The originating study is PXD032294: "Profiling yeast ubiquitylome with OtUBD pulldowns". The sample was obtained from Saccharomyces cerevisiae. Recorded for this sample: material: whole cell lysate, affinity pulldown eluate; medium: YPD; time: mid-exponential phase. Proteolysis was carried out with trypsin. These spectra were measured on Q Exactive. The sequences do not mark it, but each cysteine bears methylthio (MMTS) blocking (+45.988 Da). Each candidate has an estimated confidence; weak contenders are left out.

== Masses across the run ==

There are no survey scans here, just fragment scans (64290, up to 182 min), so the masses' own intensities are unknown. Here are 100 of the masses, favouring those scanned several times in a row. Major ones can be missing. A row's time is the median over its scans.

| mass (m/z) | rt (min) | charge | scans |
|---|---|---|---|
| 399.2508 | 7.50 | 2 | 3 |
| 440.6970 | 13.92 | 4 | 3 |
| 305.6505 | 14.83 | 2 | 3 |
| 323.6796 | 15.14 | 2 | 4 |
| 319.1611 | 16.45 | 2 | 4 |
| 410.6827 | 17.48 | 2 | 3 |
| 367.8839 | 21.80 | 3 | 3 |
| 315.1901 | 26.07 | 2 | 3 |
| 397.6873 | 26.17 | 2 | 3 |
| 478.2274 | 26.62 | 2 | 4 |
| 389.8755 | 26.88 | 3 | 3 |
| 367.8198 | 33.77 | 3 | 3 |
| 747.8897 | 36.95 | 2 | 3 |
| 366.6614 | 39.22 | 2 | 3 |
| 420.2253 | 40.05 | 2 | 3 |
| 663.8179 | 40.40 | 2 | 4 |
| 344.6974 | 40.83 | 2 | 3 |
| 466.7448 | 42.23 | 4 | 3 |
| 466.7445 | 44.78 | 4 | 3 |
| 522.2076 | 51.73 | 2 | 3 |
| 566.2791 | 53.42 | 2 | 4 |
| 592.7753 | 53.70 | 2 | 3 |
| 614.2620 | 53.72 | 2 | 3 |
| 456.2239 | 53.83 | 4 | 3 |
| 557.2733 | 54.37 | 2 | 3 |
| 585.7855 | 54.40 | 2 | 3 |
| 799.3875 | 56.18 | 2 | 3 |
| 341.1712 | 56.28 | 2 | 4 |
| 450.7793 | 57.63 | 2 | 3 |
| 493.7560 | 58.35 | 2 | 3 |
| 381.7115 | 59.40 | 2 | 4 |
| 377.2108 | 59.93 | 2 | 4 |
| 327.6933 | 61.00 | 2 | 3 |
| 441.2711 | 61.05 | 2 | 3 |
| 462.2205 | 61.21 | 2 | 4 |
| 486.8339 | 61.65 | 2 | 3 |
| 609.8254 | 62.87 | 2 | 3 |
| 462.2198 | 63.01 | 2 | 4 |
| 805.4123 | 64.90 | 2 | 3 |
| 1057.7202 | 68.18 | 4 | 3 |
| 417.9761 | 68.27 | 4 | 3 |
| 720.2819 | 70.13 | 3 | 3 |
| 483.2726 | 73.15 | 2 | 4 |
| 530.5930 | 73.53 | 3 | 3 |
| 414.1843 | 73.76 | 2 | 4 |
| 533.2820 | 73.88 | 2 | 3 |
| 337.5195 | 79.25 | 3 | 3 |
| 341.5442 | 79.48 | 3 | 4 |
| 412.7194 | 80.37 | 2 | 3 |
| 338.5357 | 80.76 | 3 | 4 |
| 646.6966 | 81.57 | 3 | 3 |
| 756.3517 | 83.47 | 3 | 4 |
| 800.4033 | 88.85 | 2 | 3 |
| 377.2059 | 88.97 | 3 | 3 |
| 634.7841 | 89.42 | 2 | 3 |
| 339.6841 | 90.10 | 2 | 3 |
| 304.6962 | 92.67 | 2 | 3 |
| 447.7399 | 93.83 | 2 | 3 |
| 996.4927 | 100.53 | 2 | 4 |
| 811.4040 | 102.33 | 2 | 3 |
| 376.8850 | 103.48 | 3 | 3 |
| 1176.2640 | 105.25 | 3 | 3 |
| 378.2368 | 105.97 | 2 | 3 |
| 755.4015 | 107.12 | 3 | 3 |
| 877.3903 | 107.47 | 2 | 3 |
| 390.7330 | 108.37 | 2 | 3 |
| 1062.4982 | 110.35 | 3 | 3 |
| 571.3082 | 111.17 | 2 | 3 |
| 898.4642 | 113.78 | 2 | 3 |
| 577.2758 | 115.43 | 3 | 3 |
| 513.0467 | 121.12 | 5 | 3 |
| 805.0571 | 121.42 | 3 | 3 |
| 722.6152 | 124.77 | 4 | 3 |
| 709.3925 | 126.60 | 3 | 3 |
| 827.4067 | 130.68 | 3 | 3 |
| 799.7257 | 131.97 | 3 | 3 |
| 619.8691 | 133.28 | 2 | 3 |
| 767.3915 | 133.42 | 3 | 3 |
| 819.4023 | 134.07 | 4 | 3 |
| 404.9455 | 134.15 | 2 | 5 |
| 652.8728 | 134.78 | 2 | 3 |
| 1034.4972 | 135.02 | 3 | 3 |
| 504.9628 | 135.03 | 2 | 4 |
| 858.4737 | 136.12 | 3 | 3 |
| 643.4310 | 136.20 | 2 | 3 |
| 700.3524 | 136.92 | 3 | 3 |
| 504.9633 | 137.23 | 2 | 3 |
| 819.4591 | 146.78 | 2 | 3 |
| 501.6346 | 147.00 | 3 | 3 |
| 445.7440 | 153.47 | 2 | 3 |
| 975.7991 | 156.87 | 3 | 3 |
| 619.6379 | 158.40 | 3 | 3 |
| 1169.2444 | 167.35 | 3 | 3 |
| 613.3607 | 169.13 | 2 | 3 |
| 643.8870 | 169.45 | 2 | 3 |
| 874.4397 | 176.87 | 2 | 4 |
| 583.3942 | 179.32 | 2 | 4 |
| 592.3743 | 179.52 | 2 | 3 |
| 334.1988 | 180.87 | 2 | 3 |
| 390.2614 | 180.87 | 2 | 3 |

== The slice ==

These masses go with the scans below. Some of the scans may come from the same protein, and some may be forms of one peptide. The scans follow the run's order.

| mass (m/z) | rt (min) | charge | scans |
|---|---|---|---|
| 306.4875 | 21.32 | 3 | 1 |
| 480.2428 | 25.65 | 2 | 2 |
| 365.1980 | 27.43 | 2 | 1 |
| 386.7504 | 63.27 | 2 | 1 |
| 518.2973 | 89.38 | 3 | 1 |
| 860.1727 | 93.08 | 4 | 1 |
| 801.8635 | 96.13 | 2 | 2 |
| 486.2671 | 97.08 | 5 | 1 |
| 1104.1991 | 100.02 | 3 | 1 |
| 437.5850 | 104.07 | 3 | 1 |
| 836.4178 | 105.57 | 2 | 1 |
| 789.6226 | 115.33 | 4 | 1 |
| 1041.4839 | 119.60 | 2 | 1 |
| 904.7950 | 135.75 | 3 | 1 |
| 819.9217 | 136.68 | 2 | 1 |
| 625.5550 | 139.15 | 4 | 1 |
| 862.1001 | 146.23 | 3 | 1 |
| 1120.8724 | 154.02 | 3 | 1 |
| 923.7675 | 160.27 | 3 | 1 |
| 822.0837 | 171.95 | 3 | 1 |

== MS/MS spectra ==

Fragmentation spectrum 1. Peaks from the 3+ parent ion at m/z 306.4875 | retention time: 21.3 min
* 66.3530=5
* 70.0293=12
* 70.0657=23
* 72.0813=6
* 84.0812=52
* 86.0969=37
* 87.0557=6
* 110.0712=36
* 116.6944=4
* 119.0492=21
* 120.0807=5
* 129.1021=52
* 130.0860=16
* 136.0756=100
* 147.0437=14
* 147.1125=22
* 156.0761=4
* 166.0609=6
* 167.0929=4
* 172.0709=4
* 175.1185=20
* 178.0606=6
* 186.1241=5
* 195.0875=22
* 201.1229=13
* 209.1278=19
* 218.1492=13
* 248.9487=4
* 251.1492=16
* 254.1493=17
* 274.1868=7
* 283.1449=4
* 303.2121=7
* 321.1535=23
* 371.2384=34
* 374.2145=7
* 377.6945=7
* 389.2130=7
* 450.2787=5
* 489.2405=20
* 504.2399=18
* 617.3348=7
Peptide candidates:
1. YLHN(+0.98)GNAK 98%
Protein: Post-transcriptional regulator MKT1 (MKT1, P40850)
Explained peaks: {"imm(K-NH3)": 84.0812, "imm(L/I)": 86.0969, "imm(N)": 87.0557, "imm(H)": 110.0712, "y1-H2O": 129.1021, "y1-NH3": 130.0860, "imm(Y)": 136.0756, "y1": 147.1125, "internal GN": 172.0709, "y2-NH3": 201.1229, "y2": 218.1492, "internal LH": 251.1492, "y6^2+": 321.1535, "y7^2+": 377.6945, "y4": 389.2130, "y5": 504.2399}

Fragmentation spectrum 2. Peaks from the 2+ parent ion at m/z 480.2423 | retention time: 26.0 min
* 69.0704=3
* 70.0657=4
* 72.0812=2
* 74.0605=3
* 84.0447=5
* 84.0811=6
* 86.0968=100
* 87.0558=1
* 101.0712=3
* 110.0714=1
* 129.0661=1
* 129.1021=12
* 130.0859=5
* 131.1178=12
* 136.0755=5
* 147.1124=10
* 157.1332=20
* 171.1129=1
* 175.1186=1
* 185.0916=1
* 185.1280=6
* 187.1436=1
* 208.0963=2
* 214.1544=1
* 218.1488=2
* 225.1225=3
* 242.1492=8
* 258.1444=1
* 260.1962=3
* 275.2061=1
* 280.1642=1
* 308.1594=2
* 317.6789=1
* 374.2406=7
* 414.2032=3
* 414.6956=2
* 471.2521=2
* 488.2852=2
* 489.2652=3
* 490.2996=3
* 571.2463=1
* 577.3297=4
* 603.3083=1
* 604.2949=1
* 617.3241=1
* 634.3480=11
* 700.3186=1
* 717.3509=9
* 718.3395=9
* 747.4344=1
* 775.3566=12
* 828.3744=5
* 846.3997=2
Peptide candidates:
1. IQN(+0.98)DNNLK 70%
2. IQNDN(+0.98)NLK 25%
The peaks do not settle the modification site.
Protein: 26S proteasome regulatory subunit RPN5 (RPN5, Q12250)
Explained peaks (top candidate): {"imm(Q-NH3)": 84.0447, "imm(K-NH3)": 84.0811, "imm(L/I)": 86.0968, "imm(N)": 87.0558, "imm(Q)": 101.0712, "y1-H2O": 129.1021, "y1-NH3": 130.0859, "y1": 147.1124, "a2": 214.1544, "b2-NH3": 225.1225, "b2": 242.1492, "y2": 260.1962, "y3": 374.2406, "y7-H2O^2+": 414.6956, "y4-NH3": 471.2521, "y4": 488.2852, "y5": 603.3083, "y6-H2O": 700.3186, "y6": 718.3395, "y7-H2O": 828.3744, "y7": 846.3997}

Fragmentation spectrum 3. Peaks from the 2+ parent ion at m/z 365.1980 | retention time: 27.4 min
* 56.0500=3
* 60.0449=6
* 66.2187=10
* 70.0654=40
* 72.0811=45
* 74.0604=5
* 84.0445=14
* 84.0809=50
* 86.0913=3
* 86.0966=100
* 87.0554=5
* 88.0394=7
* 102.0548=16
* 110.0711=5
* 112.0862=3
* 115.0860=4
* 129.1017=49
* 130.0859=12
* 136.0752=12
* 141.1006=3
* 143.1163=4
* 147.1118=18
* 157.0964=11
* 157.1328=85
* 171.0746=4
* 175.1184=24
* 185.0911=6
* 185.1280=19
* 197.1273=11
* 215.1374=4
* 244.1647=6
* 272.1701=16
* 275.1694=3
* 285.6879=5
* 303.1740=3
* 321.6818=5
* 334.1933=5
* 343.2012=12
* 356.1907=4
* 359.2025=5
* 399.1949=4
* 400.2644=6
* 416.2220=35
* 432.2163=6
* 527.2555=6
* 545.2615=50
Peptide candidates:
1. AIEGPSR 90%
Protein: Na(+)/H(+) antiporter (NHA1, Q99271)
Explained peaks: {"imm(S)": 60.0449, "imm(P)": 70.0654, "imm(E-H2O)": 84.0445, "imm(L/I)": 86.0966, "imm(E)": 102.0548, "imm(R-NH3)": 112.0862, "internal PS-CO": 157.0964, "a2": 157.1328, "y1": 175.1184, "internal PS": 185.0911, "b2": 185.1280, "precursor-H2O^2+": 356.1907, "y3": 359.2025, "y4-NH3": 399.1949, "y4": 416.2220, "y5-H2O": 527.2555, "y5": 545.2615}

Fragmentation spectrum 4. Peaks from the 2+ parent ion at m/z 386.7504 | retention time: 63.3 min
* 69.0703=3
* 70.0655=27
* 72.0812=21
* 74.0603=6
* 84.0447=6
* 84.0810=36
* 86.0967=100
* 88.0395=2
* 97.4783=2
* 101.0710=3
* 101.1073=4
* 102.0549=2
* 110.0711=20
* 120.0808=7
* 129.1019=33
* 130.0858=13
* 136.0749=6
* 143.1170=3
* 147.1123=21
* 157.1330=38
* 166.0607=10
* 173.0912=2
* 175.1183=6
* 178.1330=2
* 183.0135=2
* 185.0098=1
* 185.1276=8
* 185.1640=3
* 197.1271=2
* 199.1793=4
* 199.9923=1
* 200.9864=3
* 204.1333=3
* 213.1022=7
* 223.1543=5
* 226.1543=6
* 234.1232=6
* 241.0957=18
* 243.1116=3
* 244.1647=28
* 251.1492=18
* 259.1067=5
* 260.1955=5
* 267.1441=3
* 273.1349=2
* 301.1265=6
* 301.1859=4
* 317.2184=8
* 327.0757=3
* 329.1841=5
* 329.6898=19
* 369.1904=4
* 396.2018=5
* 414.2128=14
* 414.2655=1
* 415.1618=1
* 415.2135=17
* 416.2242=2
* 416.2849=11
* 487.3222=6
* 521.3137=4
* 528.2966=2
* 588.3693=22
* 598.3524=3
Peptide candidates:
1. ALTAVGLK 99%
Protein: Na(+)/H(+) antiporter (NHA1, Q99271)
Explained peaks: {"imm(V)": 72.0812, "imm(T)": 74.0603, "imm(K-NH3)": 84.0810, "imm(L/I)": 86.0967, "imm(K)": 101.1073, "y1-H2O": 129.1019, "y1-NH3": 130.0858, "y1": 147.1123, "a2": 157.1330, "internal TA": 173.0912, "b2": 185.1276, "y5^2+": 244.1647, "y2": 260.1955, "y3": 317.2184, "y4": 416.2849, "y5": 487.3222, "y6": 588.3693}

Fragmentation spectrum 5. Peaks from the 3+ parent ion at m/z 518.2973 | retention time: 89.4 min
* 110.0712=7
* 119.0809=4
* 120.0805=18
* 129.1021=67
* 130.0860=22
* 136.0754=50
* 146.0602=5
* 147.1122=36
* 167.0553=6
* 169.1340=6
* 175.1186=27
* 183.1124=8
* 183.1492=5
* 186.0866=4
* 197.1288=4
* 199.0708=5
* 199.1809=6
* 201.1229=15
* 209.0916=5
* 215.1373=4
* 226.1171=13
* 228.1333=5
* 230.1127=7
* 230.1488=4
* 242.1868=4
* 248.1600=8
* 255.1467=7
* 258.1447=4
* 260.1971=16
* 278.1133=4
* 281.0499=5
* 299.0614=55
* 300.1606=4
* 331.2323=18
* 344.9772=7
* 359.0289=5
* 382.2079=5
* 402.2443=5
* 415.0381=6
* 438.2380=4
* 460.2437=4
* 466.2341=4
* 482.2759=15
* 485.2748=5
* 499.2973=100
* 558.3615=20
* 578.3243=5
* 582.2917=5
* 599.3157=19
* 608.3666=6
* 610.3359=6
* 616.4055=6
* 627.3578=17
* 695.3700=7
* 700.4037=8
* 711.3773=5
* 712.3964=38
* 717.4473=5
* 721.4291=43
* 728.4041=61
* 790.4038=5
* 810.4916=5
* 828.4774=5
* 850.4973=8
Peptide candidates:
1. NKEINLLTQPINR 99%
Protein: Post-transcriptional regulator MKT1 (MKT1, P40850)
Explained peaks: {"y1": 175.1186, "b2-NH3": 226.1171, "b5^2+": 300.1606, "y3": 402.2443, "y4-NH3": 482.2759, "b4": 485.2748, "y4": 499.2973, "b5-NH3": 582.2917, "b5": 599.3157, "y5-NH3": 610.3359, "y5": 627.3578, "b6-NH3": 695.3700, "y6-NH3": 711.3773, "b6": 712.3964, "y6": 728.4041}

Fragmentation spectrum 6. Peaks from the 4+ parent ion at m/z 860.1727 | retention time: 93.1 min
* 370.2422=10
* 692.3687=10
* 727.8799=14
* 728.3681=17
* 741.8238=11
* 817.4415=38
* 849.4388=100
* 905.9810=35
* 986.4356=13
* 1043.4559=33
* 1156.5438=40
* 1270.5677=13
Peptide candidates:
1. KGLAGGEDEEGLNNDQIGSVATSGIPARPAGGM(+15.99)PR 90%
Protein: Na(+)/H(+) antiporter (NHA1, Q99271)
Explained peaks: {"b4": 370.2422, "y14^2+": 692.3687, "y15^2+": 727.8799, "b8": 728.3681, "b15-NH3^2+": 741.8238, "y18-CH4SO^2+": 817.4415, "y18^2+": 849.4388, "y19^2+": 905.9810, "b10": 986.4356, "b11": 1043.4559, "b12": 1156.5438, "b13": 1270.5677}

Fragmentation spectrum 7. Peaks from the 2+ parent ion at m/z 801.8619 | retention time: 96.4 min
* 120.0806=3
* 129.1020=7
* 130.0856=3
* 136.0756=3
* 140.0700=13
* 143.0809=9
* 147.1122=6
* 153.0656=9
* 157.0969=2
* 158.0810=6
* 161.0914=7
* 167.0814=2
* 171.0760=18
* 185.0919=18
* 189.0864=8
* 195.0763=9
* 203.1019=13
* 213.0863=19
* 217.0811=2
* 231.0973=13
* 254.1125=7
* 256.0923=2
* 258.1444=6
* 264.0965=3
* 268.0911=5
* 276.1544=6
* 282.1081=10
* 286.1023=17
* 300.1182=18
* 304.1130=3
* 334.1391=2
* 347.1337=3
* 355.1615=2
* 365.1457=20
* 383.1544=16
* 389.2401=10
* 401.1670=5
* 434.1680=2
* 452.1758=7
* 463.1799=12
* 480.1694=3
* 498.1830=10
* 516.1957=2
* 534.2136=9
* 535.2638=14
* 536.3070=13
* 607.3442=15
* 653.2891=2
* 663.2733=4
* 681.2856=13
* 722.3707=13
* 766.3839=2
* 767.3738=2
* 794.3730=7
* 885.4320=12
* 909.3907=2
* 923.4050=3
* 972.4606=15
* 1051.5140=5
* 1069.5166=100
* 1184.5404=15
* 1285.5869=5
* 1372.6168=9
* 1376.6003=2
Peptide candidates:
1. ETSTDPSYDAFLEK 99%
Protein: Cofilin (COF1, Q03048)
Explained peaks: {"imm(F)": 120.0806, "y1-H2O": 129.1020, "y1-NH3": 130.0856, "imm(Y)": 136.0756, "y1": 147.1122, "internal PS-CO": 157.0969, "internal TS-CO": 161.0914, "internal PS-H2O": 167.0814, "internal TS-H2O": 171.0760, "internal PS": 185.0919, "internal TS": 189.0864, "a2": 203.1019, "b2-H2O": 213.0863, "internal TD": 217.0811, "b2": 231.0973, "y2-H2O": 258.1444, "y2": 276.1544, "internal STD-H2O": 286.1023, "b3-H2O": 300.1182, "internal STD": 304.1130, "internal DAF": 334.1391, "y3": 389.2401, "b4-H2O": 401.1670, "internal DPSY": 463.1799, "b5-H2O": 516.1957, "internal PSYDA": 534.2136, "y9^2+": 535.2638, "y4": 536.3070, "y5": 607.3442, "internal PSYDAF": 681.2856, "y6": 722.3707, "y7": 885.4320, "y8": 972.4606, "y9-H2O": 1051.5140, "y9": 1069.5166, "y10": 1184.5404, "y11": 1285.5869, "y12": 1372.6168}

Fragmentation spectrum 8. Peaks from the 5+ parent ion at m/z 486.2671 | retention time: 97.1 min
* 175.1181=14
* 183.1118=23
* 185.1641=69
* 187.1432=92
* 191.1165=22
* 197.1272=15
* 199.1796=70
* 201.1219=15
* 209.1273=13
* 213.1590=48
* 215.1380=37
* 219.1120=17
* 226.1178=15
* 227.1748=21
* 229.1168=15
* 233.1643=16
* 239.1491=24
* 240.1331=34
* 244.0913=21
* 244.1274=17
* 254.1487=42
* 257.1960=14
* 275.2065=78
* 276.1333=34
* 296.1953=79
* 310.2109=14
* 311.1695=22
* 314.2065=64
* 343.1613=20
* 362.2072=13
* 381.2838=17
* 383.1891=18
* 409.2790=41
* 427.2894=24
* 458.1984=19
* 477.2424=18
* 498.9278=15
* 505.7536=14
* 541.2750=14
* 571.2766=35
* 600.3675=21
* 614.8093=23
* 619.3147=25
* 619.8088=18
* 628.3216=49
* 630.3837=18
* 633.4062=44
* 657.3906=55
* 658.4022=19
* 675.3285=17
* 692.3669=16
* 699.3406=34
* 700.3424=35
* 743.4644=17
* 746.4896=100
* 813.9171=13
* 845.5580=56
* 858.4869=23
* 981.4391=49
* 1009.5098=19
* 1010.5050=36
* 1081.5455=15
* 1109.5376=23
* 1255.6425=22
Peptide candidates:
1. VLTLFQVDQKPSNYHGPIDKK 90%
Protein: Post-transcriptional regulator MKT1 (MKT1, P40850)
Explained peaks: {"a2": 185.1641, "b2": 213.1590, "y2-H2O": 257.1960, "y2": 275.2065, "b3-H2O": 296.1953, "b3": 314.2065, "internal QVD": 343.1613, "internal TLF": 362.2072, "internal GPID": 383.1891, "b4-H2O": 409.2790, "b4": 427.2894, "y5": 600.3675, "y11-H2O^2+": 619.3147, "y11-NH3^2+": 619.8088, "y11^2+": 628.3216, "y6": 657.3906, "y12^2+": 692.3669, "y14^2+": 813.9171, "y11": 1255.6425}

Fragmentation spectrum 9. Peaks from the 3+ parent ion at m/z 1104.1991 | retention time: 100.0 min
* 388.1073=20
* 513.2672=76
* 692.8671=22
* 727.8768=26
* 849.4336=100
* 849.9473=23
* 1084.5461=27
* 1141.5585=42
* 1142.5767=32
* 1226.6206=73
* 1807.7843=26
Peptide candidates:
1. GLAGGEDEEGLNNDQIGSVATSGIPARPAGGM(+15.99)PR picked at isotope +1 60%
Protein: Na(+)/H(+) antiporter (NHA1, Q99271), if the peptide is right
Explained peaks: {"y10^2+": 513.2672, "y15^2+": 727.8768, "y18^2+": 849.4336, "y22^2+": 1084.5461, "y23^2+": 1141.5585, "y25^2+": 1226.6206}

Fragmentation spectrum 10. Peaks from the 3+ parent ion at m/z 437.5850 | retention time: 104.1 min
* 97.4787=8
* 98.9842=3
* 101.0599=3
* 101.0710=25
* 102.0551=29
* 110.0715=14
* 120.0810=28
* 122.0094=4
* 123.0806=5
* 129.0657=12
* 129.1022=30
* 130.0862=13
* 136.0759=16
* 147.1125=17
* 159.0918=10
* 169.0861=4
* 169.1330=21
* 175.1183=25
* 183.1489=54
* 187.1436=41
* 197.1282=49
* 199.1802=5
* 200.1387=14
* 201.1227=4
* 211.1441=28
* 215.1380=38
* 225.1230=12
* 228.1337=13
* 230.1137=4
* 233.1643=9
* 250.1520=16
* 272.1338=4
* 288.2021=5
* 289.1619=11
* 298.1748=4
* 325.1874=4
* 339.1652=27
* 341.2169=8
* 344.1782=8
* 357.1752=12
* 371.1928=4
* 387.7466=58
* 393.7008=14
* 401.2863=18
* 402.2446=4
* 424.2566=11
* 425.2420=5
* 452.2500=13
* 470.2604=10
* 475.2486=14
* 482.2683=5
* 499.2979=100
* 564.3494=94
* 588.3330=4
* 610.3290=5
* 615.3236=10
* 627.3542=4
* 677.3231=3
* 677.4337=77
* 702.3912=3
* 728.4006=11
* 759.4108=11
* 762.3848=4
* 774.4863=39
Against scan 5, this peptide measures about 242.14 Da lighter. Recurring here: that scan's y1, y3, y4, y5 and y6. Moved by the same mass: that scan's b5 to 357.1752 (b3 here), b6 to 470.2604 (b4 here).
Peptide candidates:
1. EINLLTQPINR 99%
Protein: Post-transcriptional regulator MKT1 (MKT1, P40850)
Explained peaks: {"imm(Q)": 101.0710, "a1": 102.0551, "y1": 175.1183, "a2": 215.1380, "b2-H2O": 225.1230, "y4^2+": 250.1520, "y2-NH3": 272.1338, "y2": 289.1619, "internal PIN": 325.1874, "b3-H2O": 339.1652, "internal INL": 341.2169, "b3": 357.1752, "y3": 402.2446, "b4-H2O": 452.2500, "b4": 470.2604, "y4-NH3": 482.2683, "y4": 499.2979, "y5-NH3": 610.3290, "y5": 627.3542, "y6": 728.4006}

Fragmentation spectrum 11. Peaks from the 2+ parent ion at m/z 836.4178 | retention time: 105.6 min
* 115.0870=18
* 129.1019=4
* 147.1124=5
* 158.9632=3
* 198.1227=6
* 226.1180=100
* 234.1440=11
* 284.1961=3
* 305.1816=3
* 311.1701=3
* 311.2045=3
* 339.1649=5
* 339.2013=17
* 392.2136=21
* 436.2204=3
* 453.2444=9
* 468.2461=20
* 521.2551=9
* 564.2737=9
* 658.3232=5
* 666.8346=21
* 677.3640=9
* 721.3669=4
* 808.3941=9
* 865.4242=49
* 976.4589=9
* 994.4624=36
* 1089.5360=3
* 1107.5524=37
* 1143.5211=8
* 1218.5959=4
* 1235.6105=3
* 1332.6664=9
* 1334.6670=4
Peptide candidates: no reliable match

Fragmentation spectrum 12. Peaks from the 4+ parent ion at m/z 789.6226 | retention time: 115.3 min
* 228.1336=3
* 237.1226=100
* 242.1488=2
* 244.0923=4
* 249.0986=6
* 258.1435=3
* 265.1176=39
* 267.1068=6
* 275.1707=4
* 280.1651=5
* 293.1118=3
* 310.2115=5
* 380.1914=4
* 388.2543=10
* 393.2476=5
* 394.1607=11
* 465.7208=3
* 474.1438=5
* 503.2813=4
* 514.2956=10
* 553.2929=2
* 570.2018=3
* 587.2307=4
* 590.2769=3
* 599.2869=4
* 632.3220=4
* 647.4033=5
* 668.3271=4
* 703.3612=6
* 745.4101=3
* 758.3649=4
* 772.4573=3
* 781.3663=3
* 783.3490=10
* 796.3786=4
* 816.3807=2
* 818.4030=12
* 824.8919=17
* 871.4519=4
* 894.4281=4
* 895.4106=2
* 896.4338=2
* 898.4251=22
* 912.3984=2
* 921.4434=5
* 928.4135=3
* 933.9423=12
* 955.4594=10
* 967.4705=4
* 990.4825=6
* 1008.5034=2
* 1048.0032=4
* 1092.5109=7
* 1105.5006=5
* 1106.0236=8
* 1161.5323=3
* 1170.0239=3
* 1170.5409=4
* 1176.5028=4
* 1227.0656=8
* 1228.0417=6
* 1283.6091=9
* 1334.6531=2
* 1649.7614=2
Peptide candidates:
1. TYEPVLNEDDLAFGGEANKHHWEDLQK 99%
Protein: 26S proteasome regulatory subunit RPN5 (RPN5, Q12250)
Explained peaks: {"internal LN": 228.1336, "a2": 237.1226, "internal LQ": 242.1488, "internal NE": 244.0923, "y2-NH3": 258.1435, "b2": 265.1176, "y2": 275.1707, "internal YE": 293.1118, "internal PVL": 310.2115, "y3": 388.2543, "b3": 394.1607, "internal NEDD": 474.1438, "y4": 503.2813, "internal PVLNE": 553.2929, "b5": 590.2769, "y15^3+": 599.2869, "y5": 632.3220, "internal PVLNED": 668.3271, "b6": 703.3612, "y13^2+": 796.3786, "y14-NH3^2+": 816.3807, "y6": 818.4030, "y14^2+": 824.8919, "y15^2+": 898.4251, "y24^3+": 921.4434, "y16^2+": 933.9423, "y7": 955.4594, "y17^2+": 990.4825, "y18^2+": 1048.0032, "y8": 1092.5109, "y19^2+": 1105.5006, "y20-NH3^2+": 1161.5323, "y20^2+": 1170.0239, "b10": 1176.5028, "y21^2+": 1227.0656, "y22^2+": 1283.6091, "y10": 1334.6531}

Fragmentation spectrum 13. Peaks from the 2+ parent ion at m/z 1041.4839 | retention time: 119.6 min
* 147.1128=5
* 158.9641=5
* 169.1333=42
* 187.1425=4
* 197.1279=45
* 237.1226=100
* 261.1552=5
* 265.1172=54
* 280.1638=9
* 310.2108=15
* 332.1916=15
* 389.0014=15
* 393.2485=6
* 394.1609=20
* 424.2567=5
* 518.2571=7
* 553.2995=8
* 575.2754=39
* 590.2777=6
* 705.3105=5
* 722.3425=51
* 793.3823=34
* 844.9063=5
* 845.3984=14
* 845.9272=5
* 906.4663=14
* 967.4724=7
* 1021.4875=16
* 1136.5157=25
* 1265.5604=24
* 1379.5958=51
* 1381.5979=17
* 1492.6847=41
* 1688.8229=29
Relative to scan 12, this peptide measures about 1073.51 Da lighter. The peaks in common include that scan's b2, b3 and b5.
Peptide candidates:
1. TYEPVLNEDDLAFGGEANK 99%
Protein: 26S proteasome regulatory subunit RPN5 (RPN5, Q12250)
Explained peaks: {"y1": 147.1128, "internal PV-CO": 169.1333, "internal PV": 197.1279, "a2": 237.1226, "y2": 261.1552, "b2": 265.1172, "internal PVL": 310.2108, "y3": 332.1916, "b3": 394.1609, "internal PVLN": 424.2567, "y5": 518.2571, "internal PVLNE": 553.2995, "y6": 575.2754, "b5": 590.2777, "y7-NH3": 705.3105, "y7": 722.3425, "y8": 793.3823, "y16^2+": 844.9063, "y9": 906.4663, "y10": 1021.4875, "y11": 1136.5157, "y12": 1265.5604, "y13": 1379.5958, "y14": 1492.6847, "y16": 1688.8229}

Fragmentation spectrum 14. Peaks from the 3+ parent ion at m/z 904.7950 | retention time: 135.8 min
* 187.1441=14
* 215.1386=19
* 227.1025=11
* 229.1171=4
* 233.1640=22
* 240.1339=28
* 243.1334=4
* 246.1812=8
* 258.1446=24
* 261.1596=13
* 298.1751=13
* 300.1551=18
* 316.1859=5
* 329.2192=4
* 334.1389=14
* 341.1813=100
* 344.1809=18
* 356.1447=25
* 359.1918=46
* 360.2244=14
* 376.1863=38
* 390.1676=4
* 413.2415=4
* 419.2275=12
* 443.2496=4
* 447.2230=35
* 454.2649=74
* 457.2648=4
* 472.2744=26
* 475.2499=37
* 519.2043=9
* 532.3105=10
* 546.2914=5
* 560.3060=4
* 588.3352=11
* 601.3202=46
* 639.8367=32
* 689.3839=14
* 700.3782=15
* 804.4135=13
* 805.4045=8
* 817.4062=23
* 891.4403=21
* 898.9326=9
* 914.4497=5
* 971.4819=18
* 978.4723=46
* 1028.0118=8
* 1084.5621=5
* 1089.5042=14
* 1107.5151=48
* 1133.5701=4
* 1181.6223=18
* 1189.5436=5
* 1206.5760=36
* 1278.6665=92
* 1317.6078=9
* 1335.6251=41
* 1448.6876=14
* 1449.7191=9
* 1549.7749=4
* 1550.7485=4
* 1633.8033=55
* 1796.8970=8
Peptide candidates:
1. LFDAIVTGVYPEEPPLGGGSSTSYKK 90%
Protein: Post-transcriptional regulator MKT1 (MKT1, P40850)
Explained peaks: {"a2": 233.1640, "internal VTG-H2O": 240.1339, "internal VTG": 258.1446, "b2": 261.1596, "internal DAI": 300.1551, "internal FDA": 334.1389, "internal PEE": 356.1447, "b3": 376.1863, "internal YPE": 390.1676, "a4": 419.2275, "b4": 447.2230, "internal YPEE": 519.2043, "a5": 532.3105, "b5": 560.3060, "y13^2+": 639.8367, "y16^2+": 817.4062, "y17^2+": 898.9326, "y9": 914.4497, "y10": 971.4819, "y11": 1084.5621, "y12": 1181.6223, "y13": 1278.6665, "y16": 1633.8033}

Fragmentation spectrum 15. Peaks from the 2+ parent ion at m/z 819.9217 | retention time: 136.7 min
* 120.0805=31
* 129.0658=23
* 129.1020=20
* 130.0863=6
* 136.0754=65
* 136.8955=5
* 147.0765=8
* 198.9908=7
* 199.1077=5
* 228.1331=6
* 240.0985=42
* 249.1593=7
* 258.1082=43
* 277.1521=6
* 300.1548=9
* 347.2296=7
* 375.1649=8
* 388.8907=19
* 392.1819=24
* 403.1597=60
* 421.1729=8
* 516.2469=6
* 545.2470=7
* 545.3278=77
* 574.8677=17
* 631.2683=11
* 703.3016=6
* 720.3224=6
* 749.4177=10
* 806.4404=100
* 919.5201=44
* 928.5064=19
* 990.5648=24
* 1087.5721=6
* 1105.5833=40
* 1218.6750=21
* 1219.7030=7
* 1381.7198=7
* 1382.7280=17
Peptide candidates:
1. EQYLDAIGGFPTSLK 99%
Protein: Post-transcriptional regulator MKT1 (MKT1, P40850)
Explained peaks: {"imm(F)": 120.0805, "y1-H2O": 129.1020, "y1-NH3": 130.0863, "imm(Y)": 136.0754, "internal PT": 199.1077, "internal IGG": 228.1331, "b2-H2O": 240.0985, "internal YL-CO": 249.1593, "b2": 258.1082, "internal YL": 277.1521, "internal LDA": 300.1548, "y3": 347.2296, "internal YLD": 392.1819, "b3-H2O": 403.1597, "b3": 421.1729, "b4-H2O": 516.2469, "y5": 545.3278, "b5-H2O": 631.2683, "b6-NH3": 703.3016, "b6": 720.3224, "y7": 749.4177, "y8": 806.4404, "y9": 919.5201, "y10": 990.5648, "y11-H2O": 1087.5721, "y11": 1105.5833, "y12": 1218.6750, "y13": 1381.7198}

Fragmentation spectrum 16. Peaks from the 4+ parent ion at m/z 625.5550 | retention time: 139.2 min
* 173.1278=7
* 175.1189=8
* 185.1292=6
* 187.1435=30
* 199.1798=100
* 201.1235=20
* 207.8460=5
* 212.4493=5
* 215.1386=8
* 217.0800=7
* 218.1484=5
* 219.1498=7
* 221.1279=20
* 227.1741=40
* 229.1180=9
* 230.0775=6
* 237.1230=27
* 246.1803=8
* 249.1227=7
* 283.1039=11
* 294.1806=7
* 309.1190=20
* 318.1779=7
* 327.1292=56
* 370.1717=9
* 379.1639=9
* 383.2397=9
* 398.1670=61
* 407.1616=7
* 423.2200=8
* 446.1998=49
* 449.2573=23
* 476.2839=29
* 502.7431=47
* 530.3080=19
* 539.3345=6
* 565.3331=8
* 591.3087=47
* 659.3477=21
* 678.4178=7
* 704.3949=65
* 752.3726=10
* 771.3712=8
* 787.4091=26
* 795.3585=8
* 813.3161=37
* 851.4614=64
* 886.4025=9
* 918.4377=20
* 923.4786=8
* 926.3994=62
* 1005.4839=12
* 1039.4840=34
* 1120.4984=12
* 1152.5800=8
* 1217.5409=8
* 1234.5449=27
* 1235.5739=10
Peptide candidates:
1. LLMSDHQVDLINDSMQEFHVK 99%
Protein: Ubiquitin-conjugating enzyme E2-24 kDa (UBC8, P28263)
Explained peaks: {"a2": 199.1798, "b2": 227.1741, "y2": 246.1803, "y3": 383.2397, "y4": 530.3080, "y5": 659.3477, "y6": 787.4091, "y7": 918.4377, "y8": 1005.4839, "b9": 1039.4840, "y9": 1120.4984, "b10": 1152.5800, "y10-NH3": 1217.5409, "y10": 1234.5449}

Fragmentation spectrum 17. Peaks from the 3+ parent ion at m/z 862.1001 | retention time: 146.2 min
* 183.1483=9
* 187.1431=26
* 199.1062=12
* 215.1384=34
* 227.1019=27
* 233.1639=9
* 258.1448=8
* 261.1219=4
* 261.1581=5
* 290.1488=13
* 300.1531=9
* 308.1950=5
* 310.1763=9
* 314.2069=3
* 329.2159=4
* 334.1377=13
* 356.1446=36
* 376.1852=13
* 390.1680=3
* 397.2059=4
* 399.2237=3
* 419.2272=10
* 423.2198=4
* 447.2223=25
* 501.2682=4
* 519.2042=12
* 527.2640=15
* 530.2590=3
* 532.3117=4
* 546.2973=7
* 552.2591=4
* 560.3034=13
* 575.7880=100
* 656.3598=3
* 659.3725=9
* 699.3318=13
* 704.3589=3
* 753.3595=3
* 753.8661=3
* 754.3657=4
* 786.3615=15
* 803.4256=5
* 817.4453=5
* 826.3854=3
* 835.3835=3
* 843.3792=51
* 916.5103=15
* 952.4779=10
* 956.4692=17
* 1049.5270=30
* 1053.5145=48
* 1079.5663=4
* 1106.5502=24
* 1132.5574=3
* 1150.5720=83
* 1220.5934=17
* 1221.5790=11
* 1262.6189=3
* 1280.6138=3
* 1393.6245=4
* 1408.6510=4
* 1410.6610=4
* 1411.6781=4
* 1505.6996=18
Against scan 14, the neutral mass is about 128.08 Da lighter. Shared peaks include that scan's b2, b3, b4 and b5. Moved by the same mass: scan 14's y9 to 786.3615 (y8 here), y10 to 843.3792 (y9 here), y11 to 956.4692 (y10 here), y12 to 1053.5145 (y11 here), y13 to 1150.5720 (y12 here).
Peptide candidates:
1. LFDAIVTGVYPEEPPLGGGSSTSYK 99%
Protein: Post-transcriptional regulator MKT1 (MKT1, P40850)
Explained peaks: {"y3^2+": 199.1062, "internal PE": 227.1019, "a2": 233.1639, "internal VTG": 258.1448, "internal YP": 261.1219, "b2": 261.1581, "internal DAI": 300.1531, "internal PPL": 308.1950, "y2": 310.1763, "internal IVT": 314.2069, "internal FDA": 334.1377, "internal PEE": 356.1446, "b3": 376.1852, "y3": 397.2059, "internal DAIV": 399.2237, "a4": 419.2272, "b4": 447.2223, "internal YPEE": 519.2042, "y11^2+": 527.2640, "a5": 532.3117, "b5": 560.3034, "y12^2+": 575.7880, "b6": 659.3725, "y15^2+": 753.3595, "y15^2+ M+1": 753.8661, "y15^2+ M+2": 754.3657, "y8": 786.3615, "b8": 817.4453, "y16-NH3^2+": 826.3854, "y9": 843.3792, "b9": 916.5103, "y10": 956.4692, "y11": 1053.5145, "b10": 1079.5663, "y12-H2O": 1132.5574, "y12": 1150.5720, "y14": 1408.6510, "y15": 1505.6996}

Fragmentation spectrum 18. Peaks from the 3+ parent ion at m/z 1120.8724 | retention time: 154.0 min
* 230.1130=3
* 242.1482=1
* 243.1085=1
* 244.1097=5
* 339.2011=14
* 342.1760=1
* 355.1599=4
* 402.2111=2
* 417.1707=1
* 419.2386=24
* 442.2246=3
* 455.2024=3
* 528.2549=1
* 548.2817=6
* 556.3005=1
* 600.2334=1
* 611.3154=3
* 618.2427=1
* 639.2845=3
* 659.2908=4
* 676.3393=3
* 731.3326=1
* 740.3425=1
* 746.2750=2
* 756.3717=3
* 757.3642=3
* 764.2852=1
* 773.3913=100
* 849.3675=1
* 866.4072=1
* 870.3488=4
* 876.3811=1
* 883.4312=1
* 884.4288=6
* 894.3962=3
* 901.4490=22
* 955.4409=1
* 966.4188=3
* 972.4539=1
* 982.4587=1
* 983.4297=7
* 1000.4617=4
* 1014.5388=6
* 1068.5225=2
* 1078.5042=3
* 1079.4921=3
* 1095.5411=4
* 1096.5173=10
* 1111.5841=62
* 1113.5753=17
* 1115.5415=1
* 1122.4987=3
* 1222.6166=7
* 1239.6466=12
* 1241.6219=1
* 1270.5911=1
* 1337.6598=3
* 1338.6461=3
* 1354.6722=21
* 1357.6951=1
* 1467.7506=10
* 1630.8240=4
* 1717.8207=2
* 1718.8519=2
Peptide candidates:
1. GWTQWNNLISSNQNSYIDQPIQPQEPFR 99%
Protein: Post-transcriptional regulator MKT1 (MKT1, P40850)
Explained peaks: {"internal TQ": 230.1130, "internal IQ": 242.1482, "internal NQ": 243.1085, "b2": 244.1097, "internal QPI": 339.2011, "internal NNL": 342.1760, "internal PQE": 355.1599, "y3-NH3": 402.2111, "internal SSNQ": 417.1707, "y3": 419.2386, "y7-H2O^2+": 442.2246, "b4-H2O": 455.2024, "internal WNNL": 528.2549, "y4": 548.2817, "y9^2+": 556.3005, "y10-H2O^2+": 611.3154, "b5": 659.2908, "y5": 676.3393, "y6-NH3": 756.3717, "y6": 773.3913, "b7-NH3": 870.3488, "y7-H2O": 883.4312, "y7-NH3": 884.4288, "y7": 901.4490, "b8-H2O": 982.4587, "b8-NH3": 983.4297, "b8": 1000.4617, "y8": 1014.5388, "b9-H2O": 1095.5411, "b9-NH3": 1096.5173, "y9": 1111.5841, "y10-NH3": 1222.6166, "y10": 1239.6466, "b11-NH3": 1270.5911, "y11-NH3": 1337.6598, "y11": 1354.6722, "y12": 1467.7506, "y13": 1630.8240}

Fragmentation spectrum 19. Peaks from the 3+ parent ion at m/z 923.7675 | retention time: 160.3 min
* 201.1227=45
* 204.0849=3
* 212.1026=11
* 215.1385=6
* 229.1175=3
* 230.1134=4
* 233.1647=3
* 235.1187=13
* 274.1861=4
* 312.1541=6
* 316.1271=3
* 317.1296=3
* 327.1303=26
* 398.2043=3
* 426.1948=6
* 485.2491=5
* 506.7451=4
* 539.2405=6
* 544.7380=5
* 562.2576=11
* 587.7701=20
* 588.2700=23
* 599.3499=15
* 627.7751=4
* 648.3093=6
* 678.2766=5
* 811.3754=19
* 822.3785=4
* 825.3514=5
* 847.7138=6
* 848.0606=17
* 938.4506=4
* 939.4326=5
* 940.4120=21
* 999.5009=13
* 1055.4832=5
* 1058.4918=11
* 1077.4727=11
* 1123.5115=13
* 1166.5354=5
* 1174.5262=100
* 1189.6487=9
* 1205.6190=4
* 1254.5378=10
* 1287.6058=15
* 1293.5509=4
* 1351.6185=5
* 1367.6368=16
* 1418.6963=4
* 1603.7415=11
Peptide candidates:
1. DIPNDVHDFIGQMLPHEYYFYR 99%
Protein: Post-transcriptional regulator MKT1 (MKT1, P40850)
Explained peaks: {"a2": 201.1227, "internal PN": 212.1026, "b2": 229.1175, "internal PH": 235.1187, "internal YY": 327.1303, "internal PNDV": 426.1948, "y3": 485.2491, "y7^2+": 539.2405, "y8^2+": 587.7701, "y8^2+ M+1": 588.2700, "y4": 648.3093, "internal PNDVHD": 678.2766, "y5": 811.3754, "y6": 940.4120, "y16^2+": 1058.4918, "y7": 1077.4727, "b10": 1166.5354, "y8": 1174.5262, "y9": 1287.6058, "b12": 1351.6185, "y12": 1603.7415}

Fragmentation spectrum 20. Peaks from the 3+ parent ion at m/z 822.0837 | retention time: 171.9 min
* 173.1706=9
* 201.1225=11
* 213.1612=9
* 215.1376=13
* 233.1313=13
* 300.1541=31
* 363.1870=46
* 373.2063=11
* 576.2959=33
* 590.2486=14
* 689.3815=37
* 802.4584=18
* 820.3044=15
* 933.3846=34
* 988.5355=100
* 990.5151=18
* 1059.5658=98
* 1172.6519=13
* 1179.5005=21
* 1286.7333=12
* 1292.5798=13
Peptide candidates:
1. IDM(+15.99)GDGTNLVM(+15.99)ILAGELLNVSEK 90%
Protein: T-complex protein 1 subunit theta (CCT8, P47079)
Explained peaks: {"a2": 201.1225, "internal LV": 213.1612, "internal GEL": 300.1541, "y3": 363.1870, "y5": 576.2959, "y6": 689.3815, "y7": 802.4584, "b8": 820.3044, "b9": 933.3846, "y9": 988.5355, "y10": 1059.5658, "y11": 1172.6519, "b11": 1179.5005, "b12": 1292.5798}

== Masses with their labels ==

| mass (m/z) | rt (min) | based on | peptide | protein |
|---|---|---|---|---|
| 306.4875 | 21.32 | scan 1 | YLHN(+0.98)GNAK | MKT1 |
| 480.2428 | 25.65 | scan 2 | IQN(+0.98)DNNLK (site uncertain) | RPN5 |
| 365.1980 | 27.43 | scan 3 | AIEGPSR | NHA1 |
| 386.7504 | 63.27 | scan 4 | ALTAVGLK | NHA1 |
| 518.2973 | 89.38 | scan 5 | NKEINLLTQPINR | MKT1 |
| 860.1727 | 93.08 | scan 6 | KGLAGGEDEEGLNNDQIGSVATSGIPARPAGGM(+15.99)PR | NHA1 |
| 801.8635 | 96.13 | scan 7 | ETSTDPSYDAFLEK | COF1 |
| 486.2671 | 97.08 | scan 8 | VLTLFQVDQKPSNYHGPIDKK | MKT1 |
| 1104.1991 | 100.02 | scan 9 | GLAGGEDEEGLNNDQIGSVATSGIPARPAGGM(+15.99)PR picked at isotope +1 (uncertain) | NHA1, if the peptide is right |
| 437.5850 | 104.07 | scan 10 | EINLLTQPINR | MKT1 |
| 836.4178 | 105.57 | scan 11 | unlabelled | - |
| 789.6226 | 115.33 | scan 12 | TYEPVLNEDDLAFGGEANKHHWEDLQK | RPN5 |
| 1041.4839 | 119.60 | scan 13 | TYEPVLNEDDLAFGGEANK | RPN5 |
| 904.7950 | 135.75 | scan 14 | LFDAIVTGVYPEEPPLGGGSSTSYKK | MKT1 |
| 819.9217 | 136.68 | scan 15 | EQYLDAIGGFPTSLK | MKT1 |
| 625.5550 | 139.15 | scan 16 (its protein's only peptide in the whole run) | LLMSDHQVDLINDSMQEFHVK | UBC8 (rests on one peptide) |
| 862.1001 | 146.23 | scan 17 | LFDAIVTGVYPEEPPLGGGSSTSYK | MKT1 |
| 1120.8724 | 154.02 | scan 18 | GWTQWNNLISSNQNSYIDQPIQPQEPFR | MKT1 |
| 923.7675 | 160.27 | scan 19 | DIPNDVHDFIGQMLPHEYYFYR | MKT1 |
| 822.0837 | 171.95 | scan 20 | IDM(+15.99)GDGTNLVM(+15.99)ILAGELLNVSEK | CCT8 |

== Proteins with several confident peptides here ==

- Scans 1, 5, 8, 10, 14, 15, 17, 18 and 19: 9 peptides of Post-transcriptional regulator MKT1 (MKT1, P40850). These scans cover residues 46-60, 133-160, 399-420, 429-454, 465-477, 663-683 and 755-762 of its 830 residues.
- Scans 2, 12 and 13: 3 peptides of 26S proteasome regulatory subunit RPN5 (RPN5, Q12250). These scans cover residues 284-291 and 317-343 of its 445 residues.
- Scans 3, 4 and 6: 3 peptides of Na(+)/H(+) antiporter (NHA1, Q99271). These scans cover residues 505-539, 835-842 and 858-864 of its 985 residues. Scan 9 may belong here too.